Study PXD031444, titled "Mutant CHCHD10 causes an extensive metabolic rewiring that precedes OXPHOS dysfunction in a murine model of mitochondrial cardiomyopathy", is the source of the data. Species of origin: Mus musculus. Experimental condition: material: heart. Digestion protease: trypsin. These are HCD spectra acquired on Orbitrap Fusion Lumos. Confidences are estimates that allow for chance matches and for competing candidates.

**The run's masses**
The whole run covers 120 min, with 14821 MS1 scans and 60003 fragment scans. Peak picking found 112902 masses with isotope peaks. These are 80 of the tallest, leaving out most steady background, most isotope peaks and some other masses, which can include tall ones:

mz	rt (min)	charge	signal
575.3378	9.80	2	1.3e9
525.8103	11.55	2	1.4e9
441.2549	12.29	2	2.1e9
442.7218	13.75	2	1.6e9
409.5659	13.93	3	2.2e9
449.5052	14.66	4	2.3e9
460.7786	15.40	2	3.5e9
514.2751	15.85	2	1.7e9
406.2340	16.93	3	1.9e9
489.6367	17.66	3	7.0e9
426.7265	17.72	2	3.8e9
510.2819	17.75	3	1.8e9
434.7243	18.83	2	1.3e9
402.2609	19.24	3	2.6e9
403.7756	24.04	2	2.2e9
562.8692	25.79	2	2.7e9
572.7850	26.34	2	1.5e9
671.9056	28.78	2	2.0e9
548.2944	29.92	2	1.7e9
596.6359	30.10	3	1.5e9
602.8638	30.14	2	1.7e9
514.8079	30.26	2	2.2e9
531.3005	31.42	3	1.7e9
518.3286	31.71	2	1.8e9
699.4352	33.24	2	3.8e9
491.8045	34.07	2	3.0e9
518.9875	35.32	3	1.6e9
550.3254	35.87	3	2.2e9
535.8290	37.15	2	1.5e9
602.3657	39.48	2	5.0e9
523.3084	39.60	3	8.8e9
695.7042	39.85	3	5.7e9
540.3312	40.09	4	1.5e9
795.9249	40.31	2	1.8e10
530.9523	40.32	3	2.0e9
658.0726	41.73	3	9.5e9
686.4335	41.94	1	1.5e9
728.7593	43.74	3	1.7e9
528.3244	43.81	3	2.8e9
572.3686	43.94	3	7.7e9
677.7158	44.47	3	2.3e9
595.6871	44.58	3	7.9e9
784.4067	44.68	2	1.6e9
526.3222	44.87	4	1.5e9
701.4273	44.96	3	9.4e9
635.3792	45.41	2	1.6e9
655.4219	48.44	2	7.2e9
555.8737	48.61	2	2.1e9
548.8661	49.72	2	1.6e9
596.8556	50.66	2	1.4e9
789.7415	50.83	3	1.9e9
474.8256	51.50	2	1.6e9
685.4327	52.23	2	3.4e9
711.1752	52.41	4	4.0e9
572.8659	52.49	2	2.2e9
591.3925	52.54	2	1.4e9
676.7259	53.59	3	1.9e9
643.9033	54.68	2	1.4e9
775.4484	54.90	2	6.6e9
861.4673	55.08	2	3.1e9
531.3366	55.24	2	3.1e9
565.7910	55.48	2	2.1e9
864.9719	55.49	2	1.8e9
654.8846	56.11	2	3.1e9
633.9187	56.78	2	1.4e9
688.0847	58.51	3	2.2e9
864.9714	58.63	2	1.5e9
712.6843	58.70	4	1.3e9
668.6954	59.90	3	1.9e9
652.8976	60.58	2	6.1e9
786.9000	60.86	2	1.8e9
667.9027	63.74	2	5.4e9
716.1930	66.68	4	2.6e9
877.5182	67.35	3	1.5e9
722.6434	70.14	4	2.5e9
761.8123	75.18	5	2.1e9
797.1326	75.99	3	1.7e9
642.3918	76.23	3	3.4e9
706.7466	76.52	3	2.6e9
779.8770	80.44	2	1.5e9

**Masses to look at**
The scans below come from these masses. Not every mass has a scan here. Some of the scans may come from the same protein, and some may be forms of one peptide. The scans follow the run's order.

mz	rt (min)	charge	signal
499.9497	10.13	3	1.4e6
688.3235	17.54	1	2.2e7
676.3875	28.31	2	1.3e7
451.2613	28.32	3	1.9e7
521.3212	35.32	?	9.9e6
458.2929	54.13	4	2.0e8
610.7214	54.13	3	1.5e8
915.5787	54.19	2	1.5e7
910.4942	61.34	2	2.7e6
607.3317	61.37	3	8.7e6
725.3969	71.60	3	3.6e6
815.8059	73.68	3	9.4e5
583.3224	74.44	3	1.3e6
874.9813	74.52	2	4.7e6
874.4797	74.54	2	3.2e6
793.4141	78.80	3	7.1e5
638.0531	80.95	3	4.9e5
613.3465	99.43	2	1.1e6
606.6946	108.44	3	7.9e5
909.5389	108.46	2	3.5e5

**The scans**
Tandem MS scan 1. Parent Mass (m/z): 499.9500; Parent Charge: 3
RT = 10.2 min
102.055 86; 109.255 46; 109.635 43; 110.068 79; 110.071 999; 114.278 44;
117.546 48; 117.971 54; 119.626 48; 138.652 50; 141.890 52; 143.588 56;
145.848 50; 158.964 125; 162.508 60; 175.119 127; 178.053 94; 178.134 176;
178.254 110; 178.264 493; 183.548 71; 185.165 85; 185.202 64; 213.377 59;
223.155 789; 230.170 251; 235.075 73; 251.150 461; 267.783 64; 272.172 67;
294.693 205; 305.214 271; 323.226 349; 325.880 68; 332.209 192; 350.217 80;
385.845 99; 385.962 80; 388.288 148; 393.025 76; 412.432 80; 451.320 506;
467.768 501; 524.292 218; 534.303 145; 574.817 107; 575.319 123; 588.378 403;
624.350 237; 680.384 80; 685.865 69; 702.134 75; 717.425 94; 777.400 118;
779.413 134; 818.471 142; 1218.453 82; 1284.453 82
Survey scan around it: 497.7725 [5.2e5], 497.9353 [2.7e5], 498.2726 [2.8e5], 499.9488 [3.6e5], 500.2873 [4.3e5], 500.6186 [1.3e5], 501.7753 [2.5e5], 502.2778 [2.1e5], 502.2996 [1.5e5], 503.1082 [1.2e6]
Top candidate: HLVTTQTEHK(tmtpro)
Match confidence: very strong, 99%
Alternative assignments: none
Fragment assignments:
110.071,Imm-H
223.155,a2
451.320,y1
251.150,b2
588.378,y2
305.214,cleaved tag
624.350,y8++
524.292,y6++
294.693,y2++
332.209,b3-H2O
534.303,b5-H2O
818.471,y4
575.319,y7++ isotope
574.817,y7++
717.425,y3
102.055,Imm-E
350.217,b3

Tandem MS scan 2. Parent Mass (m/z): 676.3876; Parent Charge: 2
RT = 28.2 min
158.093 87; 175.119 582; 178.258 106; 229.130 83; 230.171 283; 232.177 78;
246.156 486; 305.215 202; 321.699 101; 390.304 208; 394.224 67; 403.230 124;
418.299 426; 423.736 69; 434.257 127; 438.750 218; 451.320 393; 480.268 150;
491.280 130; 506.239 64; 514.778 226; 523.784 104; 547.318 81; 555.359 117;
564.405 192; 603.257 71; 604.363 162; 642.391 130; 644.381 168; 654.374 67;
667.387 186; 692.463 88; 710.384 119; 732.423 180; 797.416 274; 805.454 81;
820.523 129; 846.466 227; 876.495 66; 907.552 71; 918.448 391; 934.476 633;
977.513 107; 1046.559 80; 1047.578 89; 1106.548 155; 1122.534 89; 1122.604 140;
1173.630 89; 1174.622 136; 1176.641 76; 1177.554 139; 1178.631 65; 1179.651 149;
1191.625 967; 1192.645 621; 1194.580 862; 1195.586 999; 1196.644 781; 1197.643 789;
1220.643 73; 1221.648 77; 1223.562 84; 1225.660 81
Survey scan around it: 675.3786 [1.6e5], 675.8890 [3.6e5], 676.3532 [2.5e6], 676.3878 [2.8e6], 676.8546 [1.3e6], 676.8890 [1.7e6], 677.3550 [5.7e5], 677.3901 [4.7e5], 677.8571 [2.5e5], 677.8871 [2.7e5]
Top candidate: (tmtpro)-LHSYATSIR
Match confidence: very strong, 99%
Alternative assignments: none
Fragment assignments:
934.476,y8
175.119,y1
418.299,b1
797.416,y7
438.750,b5++
390.304,a1
305.215,cleaved tag
667.387,parent-H2O++
480.268,b6-H2O++
642.391,b3
403.230,b4++
710.384,y6
555.359,b2
523.784,b7-H2O++
158.093,y1-NH3
547.318,y5
805.454,b4
1046.559,b7-H2O
394.224,b4-H2O++
876.495,b5
Probably co-isolated: (tmtpro)-EGLQNMEAR, 2+, precursor 676.35. Ions: y2 246.156, b2 491.280, y4 506.239, b3 604.363, b4 732.423, b5 846.466, y8 918.448, b7 1106.548

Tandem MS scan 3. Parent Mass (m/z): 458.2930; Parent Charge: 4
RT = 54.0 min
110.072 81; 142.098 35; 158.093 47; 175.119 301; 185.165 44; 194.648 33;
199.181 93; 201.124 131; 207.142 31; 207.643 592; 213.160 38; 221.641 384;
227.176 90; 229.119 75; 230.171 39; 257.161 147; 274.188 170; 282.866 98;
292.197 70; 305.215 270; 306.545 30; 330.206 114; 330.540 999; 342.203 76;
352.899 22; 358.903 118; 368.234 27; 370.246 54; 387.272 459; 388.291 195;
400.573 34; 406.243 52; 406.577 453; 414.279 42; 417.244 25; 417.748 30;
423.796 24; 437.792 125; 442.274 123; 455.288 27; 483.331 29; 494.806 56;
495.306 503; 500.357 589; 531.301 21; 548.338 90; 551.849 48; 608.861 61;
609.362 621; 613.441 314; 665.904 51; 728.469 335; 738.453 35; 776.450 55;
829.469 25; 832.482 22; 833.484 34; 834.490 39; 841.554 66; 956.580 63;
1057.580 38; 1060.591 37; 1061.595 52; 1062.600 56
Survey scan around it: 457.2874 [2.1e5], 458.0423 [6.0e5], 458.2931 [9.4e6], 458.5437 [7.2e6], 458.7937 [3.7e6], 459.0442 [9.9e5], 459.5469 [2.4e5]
Top candidate: (tmtpro)-HK(tmtpro)DIDILIVR
Match confidence: very strong, 99%
Alternative assignments: none
Fragment assignments:
330.540,b3+++
609.362,b5++
500.357,y4
495.306,b3++
387.272,y3
406.577,b5+++
221.641,b1++
728.469,y6
613.441,y5
175.119,y1
305.215,cleaved tag
274.188,y2
257.161,y2-NH3
201.124,int DI-CO
437.792,b2++
442.274,b1
199.181,int IL-CO
548.338,int K(tmtpro)D
227.176,int IL
110.072,Imm-H
342.203,int IDI
229.119,int DI
292.197,b2+++
841.554,y7
956.580,y8
776.450,int K(tmtpro)DID
370.246,y3-NH3
665.904,b6++
551.849,b4++
158.093,y1-NH3
185.165,int IV-CO
414.279,a1
213.160,int IV
483.331,y4-NH3
368.234,b4+++
455.288,int IDIL

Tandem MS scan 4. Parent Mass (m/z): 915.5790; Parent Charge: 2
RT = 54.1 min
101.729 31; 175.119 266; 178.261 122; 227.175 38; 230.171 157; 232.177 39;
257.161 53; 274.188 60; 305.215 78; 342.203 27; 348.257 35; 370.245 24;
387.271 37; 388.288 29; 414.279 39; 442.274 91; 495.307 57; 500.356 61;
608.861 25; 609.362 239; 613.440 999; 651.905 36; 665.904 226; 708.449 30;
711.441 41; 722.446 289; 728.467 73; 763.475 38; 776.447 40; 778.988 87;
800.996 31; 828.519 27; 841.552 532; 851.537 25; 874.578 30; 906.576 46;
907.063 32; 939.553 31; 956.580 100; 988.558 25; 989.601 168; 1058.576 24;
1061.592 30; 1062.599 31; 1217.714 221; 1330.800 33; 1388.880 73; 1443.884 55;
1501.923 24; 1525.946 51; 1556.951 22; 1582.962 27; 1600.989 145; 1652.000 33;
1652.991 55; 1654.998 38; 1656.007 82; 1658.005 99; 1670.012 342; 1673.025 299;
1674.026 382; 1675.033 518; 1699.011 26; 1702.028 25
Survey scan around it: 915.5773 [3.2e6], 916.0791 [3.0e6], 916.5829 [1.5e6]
The same neutral mass as scan 3, in a different charge state and at about the same time. The peaks in common include scan 3's y1, y2, y3, y4, y5, y6, y7 and y8.
Top candidate: (tmtpro)-HK(tmtpro)DIDILIVR
Match confidence: very strong, 99%
Alternative assignments: none
Fragment assignments:
613.440,y5
841.552,y7
722.446,b7++
175.119,y1
609.362,b5++
665.904,b6++
1217.714,b5
989.601,b3
956.580,y8
442.274,b1
778.988,b8++
305.215,cleaved tag
728.467,y6
1388.880,y9
500.356,y4
274.188,y2
1443.884,b7
257.161,y2-NH3
906.576,parent-H2O++
711.441,y6-NH3
776.447,int K(tmtpro)DID
414.279,a1
227.175,int IL
387.271,y3
1330.800,b6
907.063,parent-NH3++
939.553,y8-NH3
874.578,b2
828.519,b9++
342.203,int IDI
370.245,y3-NH3

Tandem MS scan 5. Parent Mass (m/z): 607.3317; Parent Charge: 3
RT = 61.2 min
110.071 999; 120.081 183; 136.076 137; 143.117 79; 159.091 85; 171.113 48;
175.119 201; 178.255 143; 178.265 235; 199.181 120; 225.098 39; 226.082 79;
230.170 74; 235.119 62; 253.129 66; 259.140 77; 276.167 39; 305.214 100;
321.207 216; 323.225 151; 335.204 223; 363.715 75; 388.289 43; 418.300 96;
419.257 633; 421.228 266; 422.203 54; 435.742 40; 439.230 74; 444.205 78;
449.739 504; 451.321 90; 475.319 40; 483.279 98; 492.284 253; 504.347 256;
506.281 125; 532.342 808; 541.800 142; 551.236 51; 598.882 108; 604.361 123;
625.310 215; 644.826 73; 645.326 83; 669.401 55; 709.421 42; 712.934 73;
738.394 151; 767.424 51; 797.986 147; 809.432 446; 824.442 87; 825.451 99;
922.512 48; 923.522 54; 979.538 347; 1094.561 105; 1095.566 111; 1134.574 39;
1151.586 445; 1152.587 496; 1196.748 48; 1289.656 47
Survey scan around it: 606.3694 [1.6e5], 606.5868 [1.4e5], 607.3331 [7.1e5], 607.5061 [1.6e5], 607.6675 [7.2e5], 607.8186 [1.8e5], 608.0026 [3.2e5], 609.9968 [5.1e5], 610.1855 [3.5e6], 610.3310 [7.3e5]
Top candidate: (tmtpro)-NLHGDGIALWYTR
Match confidence: very strong, 99%
Alternative assignments: none
Fragment assignments:
110.071,Imm-H
532.342,b2
419.257,b1
449.739,b6++
1152.587,y10 isotope
809.432,y6
1151.586,y10
979.538,y8
421.228,b5++
504.347,a2
335.204,b3++
625.310,y4
175.119,y1
738.394,y5
541.800,b8++
136.076,Imm-Y
506.281,b7++
1095.566,y9 isotope
1094.561,y9
305.214,cleaved tag
159.091,Imm-W
645.326,y11++ isotope
143.117,int GI-CO
259.140,y2-NH3
363.715,b4++
439.230,y3
644.826,y11++
669.401,b3
422.203,y3-NH3
923.522,y7 isotope
171.113,int GI
922.512,y7
276.167,y2

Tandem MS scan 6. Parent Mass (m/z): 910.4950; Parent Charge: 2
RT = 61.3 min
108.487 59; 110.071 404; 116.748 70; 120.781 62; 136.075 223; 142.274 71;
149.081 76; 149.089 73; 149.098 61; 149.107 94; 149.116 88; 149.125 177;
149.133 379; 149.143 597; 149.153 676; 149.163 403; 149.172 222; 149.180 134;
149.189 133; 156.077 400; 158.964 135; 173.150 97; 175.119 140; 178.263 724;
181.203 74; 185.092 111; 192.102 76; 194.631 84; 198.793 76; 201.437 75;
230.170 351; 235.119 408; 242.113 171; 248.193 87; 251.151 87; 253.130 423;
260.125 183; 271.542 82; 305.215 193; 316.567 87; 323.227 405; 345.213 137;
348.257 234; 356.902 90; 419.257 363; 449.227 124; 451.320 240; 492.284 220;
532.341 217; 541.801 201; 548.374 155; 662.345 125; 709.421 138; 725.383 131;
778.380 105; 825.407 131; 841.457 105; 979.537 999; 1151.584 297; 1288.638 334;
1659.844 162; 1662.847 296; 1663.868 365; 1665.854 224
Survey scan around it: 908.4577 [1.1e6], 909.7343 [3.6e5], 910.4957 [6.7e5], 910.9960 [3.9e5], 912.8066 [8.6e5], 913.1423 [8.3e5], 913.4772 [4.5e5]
Same neutral mass as scan 5, in a different charge state and at about the same time. The peaks in common include scan 5's b1, b2, b8++, y1, y8 and y10.
Top candidate: (tmtpro)-NLHGDGIALWYTR
Match confidence: very strong, 99%
Alternative assignments: none
Fragment assignments:
979.537,y8
110.071,Imm-H
419.257,b1
1288.638,y11
1151.584,y10
136.075,Imm-Y
532.341,b2
541.801,b8++
305.215,cleaved tag
175.119,y1

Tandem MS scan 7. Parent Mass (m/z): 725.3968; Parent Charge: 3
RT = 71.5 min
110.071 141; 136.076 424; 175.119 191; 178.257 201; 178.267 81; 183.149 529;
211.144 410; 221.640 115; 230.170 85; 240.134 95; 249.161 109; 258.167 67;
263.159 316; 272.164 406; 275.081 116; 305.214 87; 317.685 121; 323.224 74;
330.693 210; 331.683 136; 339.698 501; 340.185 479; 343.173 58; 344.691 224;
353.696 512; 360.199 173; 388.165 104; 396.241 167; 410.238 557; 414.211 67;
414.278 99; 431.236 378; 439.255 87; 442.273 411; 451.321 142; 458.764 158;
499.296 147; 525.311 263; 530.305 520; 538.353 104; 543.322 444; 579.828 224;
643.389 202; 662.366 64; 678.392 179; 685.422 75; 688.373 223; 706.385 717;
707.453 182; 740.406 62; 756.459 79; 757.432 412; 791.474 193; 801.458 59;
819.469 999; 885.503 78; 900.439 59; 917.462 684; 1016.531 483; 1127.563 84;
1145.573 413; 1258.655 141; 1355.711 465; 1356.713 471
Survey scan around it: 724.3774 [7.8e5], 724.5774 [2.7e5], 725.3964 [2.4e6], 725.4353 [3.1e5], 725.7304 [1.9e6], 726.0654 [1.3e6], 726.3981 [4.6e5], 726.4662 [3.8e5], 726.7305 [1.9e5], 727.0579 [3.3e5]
Top candidate: (tmtpro)-HTYLPLEVC(cam)NIVAGQR
Match confidence: very strong, 99%
Alternative assignments: none
Fragment assignments:
819.469,b4
706.385,b3
917.462,y8
410.238,b4++
183.149,int LP-CO
530.305,y5
353.696,b3++
1016.531,y9
340.185,int PLE
1356.713,y12 isotope
1355.711,y12
543.322,b2
136.076,Imm-Y
1145.573,y10
757.432,y7
442.273,b1
211.144,int LP
272.164,b2++
431.236,y4
263.159,b2-H2O++
525.311,b2-H2O
579.828,b7++
344.691,b3-H2O++
688.373,b3-H2O
643.389,y6
791.474,a4
175.119,y1
678.392,a3
360.199,y3
458.764,b5++
1258.655,y11
110.071,Imm-H
275.081,int C(cam)N
221.640,b1++
388.165,int C(cam)NI
414.278,a1
305.214,cleaved tag
439.255,int PLEV
1127.563,y10-H2O
414.211,y4-NH3
740.406,y7-NH3
900.439,y8-NH3
801.458,b4-H2O
343.173,y3-NH3

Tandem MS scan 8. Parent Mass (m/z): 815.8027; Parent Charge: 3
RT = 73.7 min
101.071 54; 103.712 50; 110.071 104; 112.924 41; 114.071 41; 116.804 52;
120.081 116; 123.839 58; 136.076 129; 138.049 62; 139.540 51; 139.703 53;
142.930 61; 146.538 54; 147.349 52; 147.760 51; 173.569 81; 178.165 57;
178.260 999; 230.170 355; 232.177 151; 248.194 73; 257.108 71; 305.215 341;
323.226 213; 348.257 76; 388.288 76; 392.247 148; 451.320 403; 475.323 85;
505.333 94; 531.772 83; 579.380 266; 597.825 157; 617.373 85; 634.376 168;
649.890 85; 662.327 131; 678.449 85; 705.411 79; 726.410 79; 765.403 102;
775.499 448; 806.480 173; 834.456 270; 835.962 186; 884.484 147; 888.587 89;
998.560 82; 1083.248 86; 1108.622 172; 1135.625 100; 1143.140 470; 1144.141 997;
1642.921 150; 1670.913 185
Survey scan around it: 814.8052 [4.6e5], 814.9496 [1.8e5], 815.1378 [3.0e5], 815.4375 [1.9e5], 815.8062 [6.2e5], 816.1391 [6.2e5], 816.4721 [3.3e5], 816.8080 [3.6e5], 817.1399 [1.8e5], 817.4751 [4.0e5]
Top candidate: (tmtpro)-SLEAEGFRVTYLPVQK(tmtpro)
Match confidence: very strong, 99%
Alternative assignments: none
Fragment assignments:
775.499,y4
451.320,y1
305.215,cleaved tag
834.456,b5
579.380,y2
835.962,b12++
1670.913,b12
806.480,y11++
634.376,b3
597.825,b8++
1642.921,a12
392.247,b1
884.484,b13++
136.076,Imm-Y
120.081,Imm-F
505.333,b2
888.587,y5
678.449,y3
705.411,b4
101.071,Imm-Q

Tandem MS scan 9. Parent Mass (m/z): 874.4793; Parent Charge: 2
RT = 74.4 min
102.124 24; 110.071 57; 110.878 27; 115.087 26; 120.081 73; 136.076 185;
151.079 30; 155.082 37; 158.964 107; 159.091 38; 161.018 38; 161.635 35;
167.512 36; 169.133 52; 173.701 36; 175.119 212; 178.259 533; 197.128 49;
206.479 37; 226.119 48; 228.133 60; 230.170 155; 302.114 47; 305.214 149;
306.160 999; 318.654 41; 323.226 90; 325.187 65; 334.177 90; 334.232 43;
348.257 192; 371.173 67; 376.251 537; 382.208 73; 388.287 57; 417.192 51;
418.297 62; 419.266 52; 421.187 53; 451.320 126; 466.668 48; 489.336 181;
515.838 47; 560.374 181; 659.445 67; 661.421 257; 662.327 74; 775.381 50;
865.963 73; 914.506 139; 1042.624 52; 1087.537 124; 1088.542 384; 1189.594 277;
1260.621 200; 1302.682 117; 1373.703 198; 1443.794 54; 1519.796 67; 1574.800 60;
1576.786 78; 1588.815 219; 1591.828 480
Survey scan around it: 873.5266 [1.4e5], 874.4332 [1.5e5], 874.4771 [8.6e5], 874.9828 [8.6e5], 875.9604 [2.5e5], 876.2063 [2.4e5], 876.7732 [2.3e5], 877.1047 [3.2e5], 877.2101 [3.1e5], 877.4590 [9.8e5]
Top candidate: (tmtpro)-AIATPVQGVWDMR
Match confidence: very strong, 99%
Alternative assignments: none
Fragment assignments:
306.160,y2
376.251,b1
661.421,b4
175.119,y1
348.257,a1
560.374,b3
489.336,b2
305.214,cleaved tag
1087.537,y9
382.208,int PVQG
865.963,parent-NH3++
325.187,int PVQ
421.187,y3
1042.624,b8
159.091,Imm-W

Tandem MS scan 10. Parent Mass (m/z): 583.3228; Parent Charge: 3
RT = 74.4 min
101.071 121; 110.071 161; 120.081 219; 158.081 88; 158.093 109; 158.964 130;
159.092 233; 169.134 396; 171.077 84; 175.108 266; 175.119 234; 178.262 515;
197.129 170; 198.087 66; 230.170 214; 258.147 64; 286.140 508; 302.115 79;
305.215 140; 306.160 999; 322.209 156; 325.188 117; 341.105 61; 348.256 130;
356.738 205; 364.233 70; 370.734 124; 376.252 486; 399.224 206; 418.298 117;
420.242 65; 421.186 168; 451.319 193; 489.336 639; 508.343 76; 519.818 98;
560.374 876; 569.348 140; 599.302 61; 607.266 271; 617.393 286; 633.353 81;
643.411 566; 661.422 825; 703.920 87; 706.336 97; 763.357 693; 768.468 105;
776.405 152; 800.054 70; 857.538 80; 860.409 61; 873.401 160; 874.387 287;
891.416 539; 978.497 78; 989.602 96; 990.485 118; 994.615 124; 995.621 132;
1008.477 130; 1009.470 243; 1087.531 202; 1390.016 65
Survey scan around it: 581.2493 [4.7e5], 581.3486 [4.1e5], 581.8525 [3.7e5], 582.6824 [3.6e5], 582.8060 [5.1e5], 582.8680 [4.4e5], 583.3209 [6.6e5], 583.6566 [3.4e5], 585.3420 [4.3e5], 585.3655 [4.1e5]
Same neutral mass as scan 9, in a different charge state and at about the same time. The peaks in common include that scan's b1, b2, b3, b4, y1, y2, y3 and y9.
Top candidate: (tmtpro)-AIATPVQGVWDMR
Match confidence: very strong, 99%
Alternative assignments: none
Fragment assignments:
306.160,y2
560.374,b3
661.422,b4
763.357,y6
489.336,b2
643.411,b4-H2O
891.416,y7
376.252,b1
169.134,int PV-CO
874.387,y7-NH3
607.266,y4
175.119,y1
159.092,Imm-W
1087.531,y9
197.129,int PV
421.186,y3
873.401,y7-H2O
305.215,cleaved tag
348.256,a1
101.071,Imm-Q
990.485,y8
325.188,int PVQ
158.093,y1-NH3
706.336,y5
857.538,b6
302.115,int WD

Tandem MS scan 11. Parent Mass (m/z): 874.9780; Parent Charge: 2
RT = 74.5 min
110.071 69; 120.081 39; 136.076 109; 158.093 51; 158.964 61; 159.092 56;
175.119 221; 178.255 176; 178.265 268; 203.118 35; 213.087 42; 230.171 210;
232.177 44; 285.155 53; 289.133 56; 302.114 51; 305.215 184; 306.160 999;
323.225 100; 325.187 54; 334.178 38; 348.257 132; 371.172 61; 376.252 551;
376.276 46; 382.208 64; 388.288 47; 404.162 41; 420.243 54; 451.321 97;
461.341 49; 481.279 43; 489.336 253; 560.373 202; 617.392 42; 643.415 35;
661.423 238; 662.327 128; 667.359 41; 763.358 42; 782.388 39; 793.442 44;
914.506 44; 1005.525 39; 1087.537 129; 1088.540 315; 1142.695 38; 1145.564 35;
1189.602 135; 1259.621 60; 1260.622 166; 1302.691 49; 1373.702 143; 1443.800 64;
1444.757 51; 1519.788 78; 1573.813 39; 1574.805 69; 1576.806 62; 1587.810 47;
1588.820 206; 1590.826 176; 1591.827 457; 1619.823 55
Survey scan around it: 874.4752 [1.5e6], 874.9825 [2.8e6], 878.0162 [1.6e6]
Compared with scan 10, the neutral mass is about 0.99 Da heavier. Recurring here: scan 10's b1, b2, b3, b4, y1, y2 and y6. Moved by the same mass: that scan's y9 to 1088.540.
Top candidate: (tmtpro)-AIATPVQ(deam)GVWDMR
Match confidence: weak, 50%
Alternative assignments: (tmtpro)-AIATPVQGVWDMR with an M+1 precursor (very weak, 35%)
Either deamidation, or the instrument picked a heavier isotope.
Fragment assignments under the best match:
306.160,y2
376.252,b1
1088.540,y9
489.336,b2
661.423,b4
175.119,y1
560.373,b3
305.215,cleaved tag
1260.622,y11
1373.702,y12
348.257,a1
1574.805,b12
1443.800,b11
289.133,y2-NH3
159.092,Imm-W
158.093,y1-NH3
302.114,int WD
461.341,a2
763.358,y6
404.162,y3-NH3
1142.695,b9
643.415,b4-H2O

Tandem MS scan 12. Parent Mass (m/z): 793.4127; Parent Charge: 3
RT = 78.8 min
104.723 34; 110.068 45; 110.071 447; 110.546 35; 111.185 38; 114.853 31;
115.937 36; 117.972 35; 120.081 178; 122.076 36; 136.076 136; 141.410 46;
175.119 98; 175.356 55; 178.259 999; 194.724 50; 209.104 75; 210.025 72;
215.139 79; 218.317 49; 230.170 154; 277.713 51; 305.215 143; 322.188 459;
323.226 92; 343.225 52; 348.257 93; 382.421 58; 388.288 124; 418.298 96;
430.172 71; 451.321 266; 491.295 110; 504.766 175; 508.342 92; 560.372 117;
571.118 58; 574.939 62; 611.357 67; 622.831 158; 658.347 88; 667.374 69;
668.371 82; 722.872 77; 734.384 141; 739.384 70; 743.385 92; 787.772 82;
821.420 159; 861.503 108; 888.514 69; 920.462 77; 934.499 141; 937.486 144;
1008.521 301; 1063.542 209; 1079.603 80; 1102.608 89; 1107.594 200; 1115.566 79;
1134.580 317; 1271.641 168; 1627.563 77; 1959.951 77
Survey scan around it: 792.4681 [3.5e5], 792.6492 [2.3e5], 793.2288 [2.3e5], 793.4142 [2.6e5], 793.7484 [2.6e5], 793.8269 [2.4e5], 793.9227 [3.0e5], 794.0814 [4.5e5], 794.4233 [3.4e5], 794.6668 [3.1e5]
Top candidate: (tmtpro)-WFNGQAVHAELSPVTDFR
Match confidence: very strong, 99%
Alternative assignments: none
Fragment assignments:
322.188,y2
110.071,Imm-H
1134.580,y10
1008.521,b6
1063.542,y9
1107.594,b7
120.081,Imm-F
1271.641,y11
821.420,y7
622.831,b8++
937.486,b5
305.215,cleaved tag
734.384,y6
934.499,y8
491.295,b1
175.119,y1
658.347,b9++
1079.603,a7
920.462,b5-NH3
722.872,b10++
209.104,int HA

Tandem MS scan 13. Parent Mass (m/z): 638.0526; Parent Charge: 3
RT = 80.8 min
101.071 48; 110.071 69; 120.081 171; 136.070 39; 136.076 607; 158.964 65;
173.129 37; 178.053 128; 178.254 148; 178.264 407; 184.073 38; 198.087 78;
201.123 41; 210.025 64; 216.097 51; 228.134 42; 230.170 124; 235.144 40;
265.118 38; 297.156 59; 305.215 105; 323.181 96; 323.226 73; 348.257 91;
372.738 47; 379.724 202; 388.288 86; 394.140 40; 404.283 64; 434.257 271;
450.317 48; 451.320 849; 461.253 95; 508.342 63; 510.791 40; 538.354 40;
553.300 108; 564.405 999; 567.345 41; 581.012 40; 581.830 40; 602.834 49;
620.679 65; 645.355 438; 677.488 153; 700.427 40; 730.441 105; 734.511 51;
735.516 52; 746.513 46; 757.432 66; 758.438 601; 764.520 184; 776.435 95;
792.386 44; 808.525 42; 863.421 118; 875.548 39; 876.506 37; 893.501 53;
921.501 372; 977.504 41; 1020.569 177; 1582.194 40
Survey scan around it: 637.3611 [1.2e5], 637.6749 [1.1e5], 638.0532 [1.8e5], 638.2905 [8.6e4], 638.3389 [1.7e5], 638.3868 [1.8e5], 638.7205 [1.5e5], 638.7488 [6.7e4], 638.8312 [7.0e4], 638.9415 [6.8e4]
Top candidate: (tmtpro)-EPNLYVQSILK(tmtpro)
Match confidence: very strong, 99%
Alternative assignments: none
Fragment assignments:
564.405,y2
451.320,y1
136.076,Imm-Y
758.438,b4
645.355,b3
921.501,b5
434.257,b1
764.520,y4
1020.569,b6
677.488,y3
730.441,a4
305.215,cleaved tag
198.087,int QS-H2O
893.501,a5
216.097,int QS
101.071,Imm-Q
746.513,y4-H2O
228.134,int NL
201.123,int SI
875.548,y5-NH3
173.129,int SI-CO

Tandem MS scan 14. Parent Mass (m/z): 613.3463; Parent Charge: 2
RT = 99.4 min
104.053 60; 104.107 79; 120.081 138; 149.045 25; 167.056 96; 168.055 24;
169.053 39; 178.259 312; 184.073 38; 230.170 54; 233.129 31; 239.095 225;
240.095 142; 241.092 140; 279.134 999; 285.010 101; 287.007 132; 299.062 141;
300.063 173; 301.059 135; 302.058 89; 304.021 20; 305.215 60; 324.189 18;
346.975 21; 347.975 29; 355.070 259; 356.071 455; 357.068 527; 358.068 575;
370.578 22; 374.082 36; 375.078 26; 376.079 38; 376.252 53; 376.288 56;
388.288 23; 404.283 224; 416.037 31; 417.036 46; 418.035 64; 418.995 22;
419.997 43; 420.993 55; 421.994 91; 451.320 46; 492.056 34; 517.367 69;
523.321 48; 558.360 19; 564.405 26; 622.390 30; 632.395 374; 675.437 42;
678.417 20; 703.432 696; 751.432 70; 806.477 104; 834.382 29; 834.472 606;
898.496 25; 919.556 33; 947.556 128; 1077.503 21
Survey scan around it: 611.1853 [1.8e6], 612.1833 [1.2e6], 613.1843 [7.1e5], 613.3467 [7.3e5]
Top candidate: (tmtpro)-VLDAMLPY
Match confidence: strong, 95%
Alternative assignments: none
Fragment assignments:
279.134,y2
703.432,b4
834.472,b5
632.395,b3
404.283,b1
947.556,b6
806.477,a5
517.367,b2
305.215,cleaved tag
104.053,Imm-M
376.288,a1
675.437,a4
919.556,a6

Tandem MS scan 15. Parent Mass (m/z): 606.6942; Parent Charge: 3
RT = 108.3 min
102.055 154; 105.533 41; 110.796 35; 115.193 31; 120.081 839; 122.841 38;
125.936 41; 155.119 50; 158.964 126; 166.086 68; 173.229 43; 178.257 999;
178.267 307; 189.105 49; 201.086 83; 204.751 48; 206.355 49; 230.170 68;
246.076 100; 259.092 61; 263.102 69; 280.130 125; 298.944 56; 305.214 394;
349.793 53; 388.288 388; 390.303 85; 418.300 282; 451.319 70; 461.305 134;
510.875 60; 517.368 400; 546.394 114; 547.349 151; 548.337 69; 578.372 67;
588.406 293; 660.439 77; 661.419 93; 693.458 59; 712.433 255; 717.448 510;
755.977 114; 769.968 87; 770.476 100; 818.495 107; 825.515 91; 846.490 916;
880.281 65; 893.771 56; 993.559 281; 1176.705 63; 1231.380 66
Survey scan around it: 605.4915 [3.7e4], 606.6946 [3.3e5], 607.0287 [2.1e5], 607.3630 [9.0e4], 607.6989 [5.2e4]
Top candidate: (tmtpro)-IVAEEFLK(tmtpro)NF
Match confidence: very strong, 99%
Alternative assignments: none
Fragment assignments:
846.490,b5
120.081,Imm-F
717.448,b4
517.368,b2
305.214,cleaved tag
588.406,b3
418.300,b1
993.559,b6
712.433,y3
102.055,Imm-E
280.130,y2
546.394,int LK(tmtpro)
818.495,a5
825.515,y4
390.303,a1
201.086,int AE
660.439,int LK(tmtpro)N
263.102,y2-NH3
166.086,y1
259.092,int EE
693.458,int FLK(tmtpro)

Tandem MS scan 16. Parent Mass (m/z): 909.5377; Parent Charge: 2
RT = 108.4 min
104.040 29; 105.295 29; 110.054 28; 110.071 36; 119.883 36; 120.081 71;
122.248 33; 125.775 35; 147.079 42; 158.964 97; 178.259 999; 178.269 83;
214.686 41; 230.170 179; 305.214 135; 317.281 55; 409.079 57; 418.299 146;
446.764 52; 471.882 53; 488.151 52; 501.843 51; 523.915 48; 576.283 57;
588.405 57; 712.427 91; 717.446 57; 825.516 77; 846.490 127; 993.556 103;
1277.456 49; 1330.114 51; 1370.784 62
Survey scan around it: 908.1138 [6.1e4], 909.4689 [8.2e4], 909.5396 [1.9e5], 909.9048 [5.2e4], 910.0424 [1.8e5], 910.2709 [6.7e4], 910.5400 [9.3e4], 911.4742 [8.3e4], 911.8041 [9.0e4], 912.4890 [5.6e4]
Same neutral mass as scan 15, at another charge and at about the same time. The peaks in common include that scan's b1, b3, b4, b5, b6, y3 and y4.
Top candidate: (tmtpro)-IVAEEFLK(tmtpro)NF
Match confidence: very strong, 99%
Alternative assignments: none
Fragment assignments:
418.299,b1
305.214,cleaved tag
846.490,b5
993.556,b6
712.427,y3
825.516,y4
120.081,Imm-F
588.405,b3
717.446,b4

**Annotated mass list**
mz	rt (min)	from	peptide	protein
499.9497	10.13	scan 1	HLVTTQTEHK(tmtpro)	Nfs1
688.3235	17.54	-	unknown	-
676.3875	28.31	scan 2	(tmtpro)-LHSYATSIR	Idh3g
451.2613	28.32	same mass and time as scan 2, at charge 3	(tmtpro)-LHSYATSIR	Idh3g
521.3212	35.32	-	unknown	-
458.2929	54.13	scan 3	(tmtpro)-HK(tmtpro)DIDILIVR	Idh3g
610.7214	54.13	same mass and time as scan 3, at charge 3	(tmtpro)-HK(tmtpro)DIDILIVR	Idh3g
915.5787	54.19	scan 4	(tmtpro)-HK(tmtpro)DIDILIVR	Idh3g
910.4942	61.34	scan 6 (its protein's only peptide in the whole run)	(tmtpro)-NLHGDGIALWYTR	Lman2 (rests on one peptide)
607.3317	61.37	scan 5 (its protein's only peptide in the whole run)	(tmtpro)-NLHGDGIALWYTR	Lman2 (rests on one peptide)
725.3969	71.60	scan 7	(tmtpro)-HTYLPLEVC(cam)NIVAGQR	Ago2 (or a close relative)
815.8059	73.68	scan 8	(tmtpro)-SLEAEGFRVTYLPVQK(tmtpro)	Nfs1
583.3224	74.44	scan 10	(tmtpro)-AIATPVQGVWDMR	Ago2
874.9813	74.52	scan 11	(tmtpro)-AIATPVQ(deam)GVWDMR (uncertain)	Ago2
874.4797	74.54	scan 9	(tmtpro)-AIATPVQGVWDMR	Ago2
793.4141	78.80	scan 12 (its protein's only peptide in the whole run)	(tmtpro)-WFNGQAVHAELSPVTDFR	U2af1l4 (rests on one peptide)
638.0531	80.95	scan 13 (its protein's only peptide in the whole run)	(tmtpro)-EPNLYVQSILK(tmtpro)	Ralgapb (rests on one peptide)
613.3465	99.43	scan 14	(tmtpro)-VLDAMLPY	Nfs1
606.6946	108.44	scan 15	(tmtpro)-IVAEEFLK(tmtpro)NF	Arpc4
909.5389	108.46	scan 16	(tmtpro)-IVAEEFLK(tmtpro)NF	Arpc4

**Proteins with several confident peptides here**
- Scans 1, 8 and 14: 3 peptides of Cysteine desulfurase (Nfs1, Q9Z1J3). These scans cover residues 75-82, 150-159 and 167-182 of its 459 residues.
- Scans 2, 3 and 4: 2 peptides of Isocitrate dehydrogenase [NAD] subunit gamma 1, mitochondrial (Idh3g, P70404). These scans cover residues 158-167 and 341-349 of its 393 residues.
- Scans 7, 9, 10 and 11: 2 peptides of Protein argonaute-2 (Ago2, Q8CJG0). These scans cover residues 337-352 and 427-439 of its 860 residues. 1 of the peptides could also come from a close relative.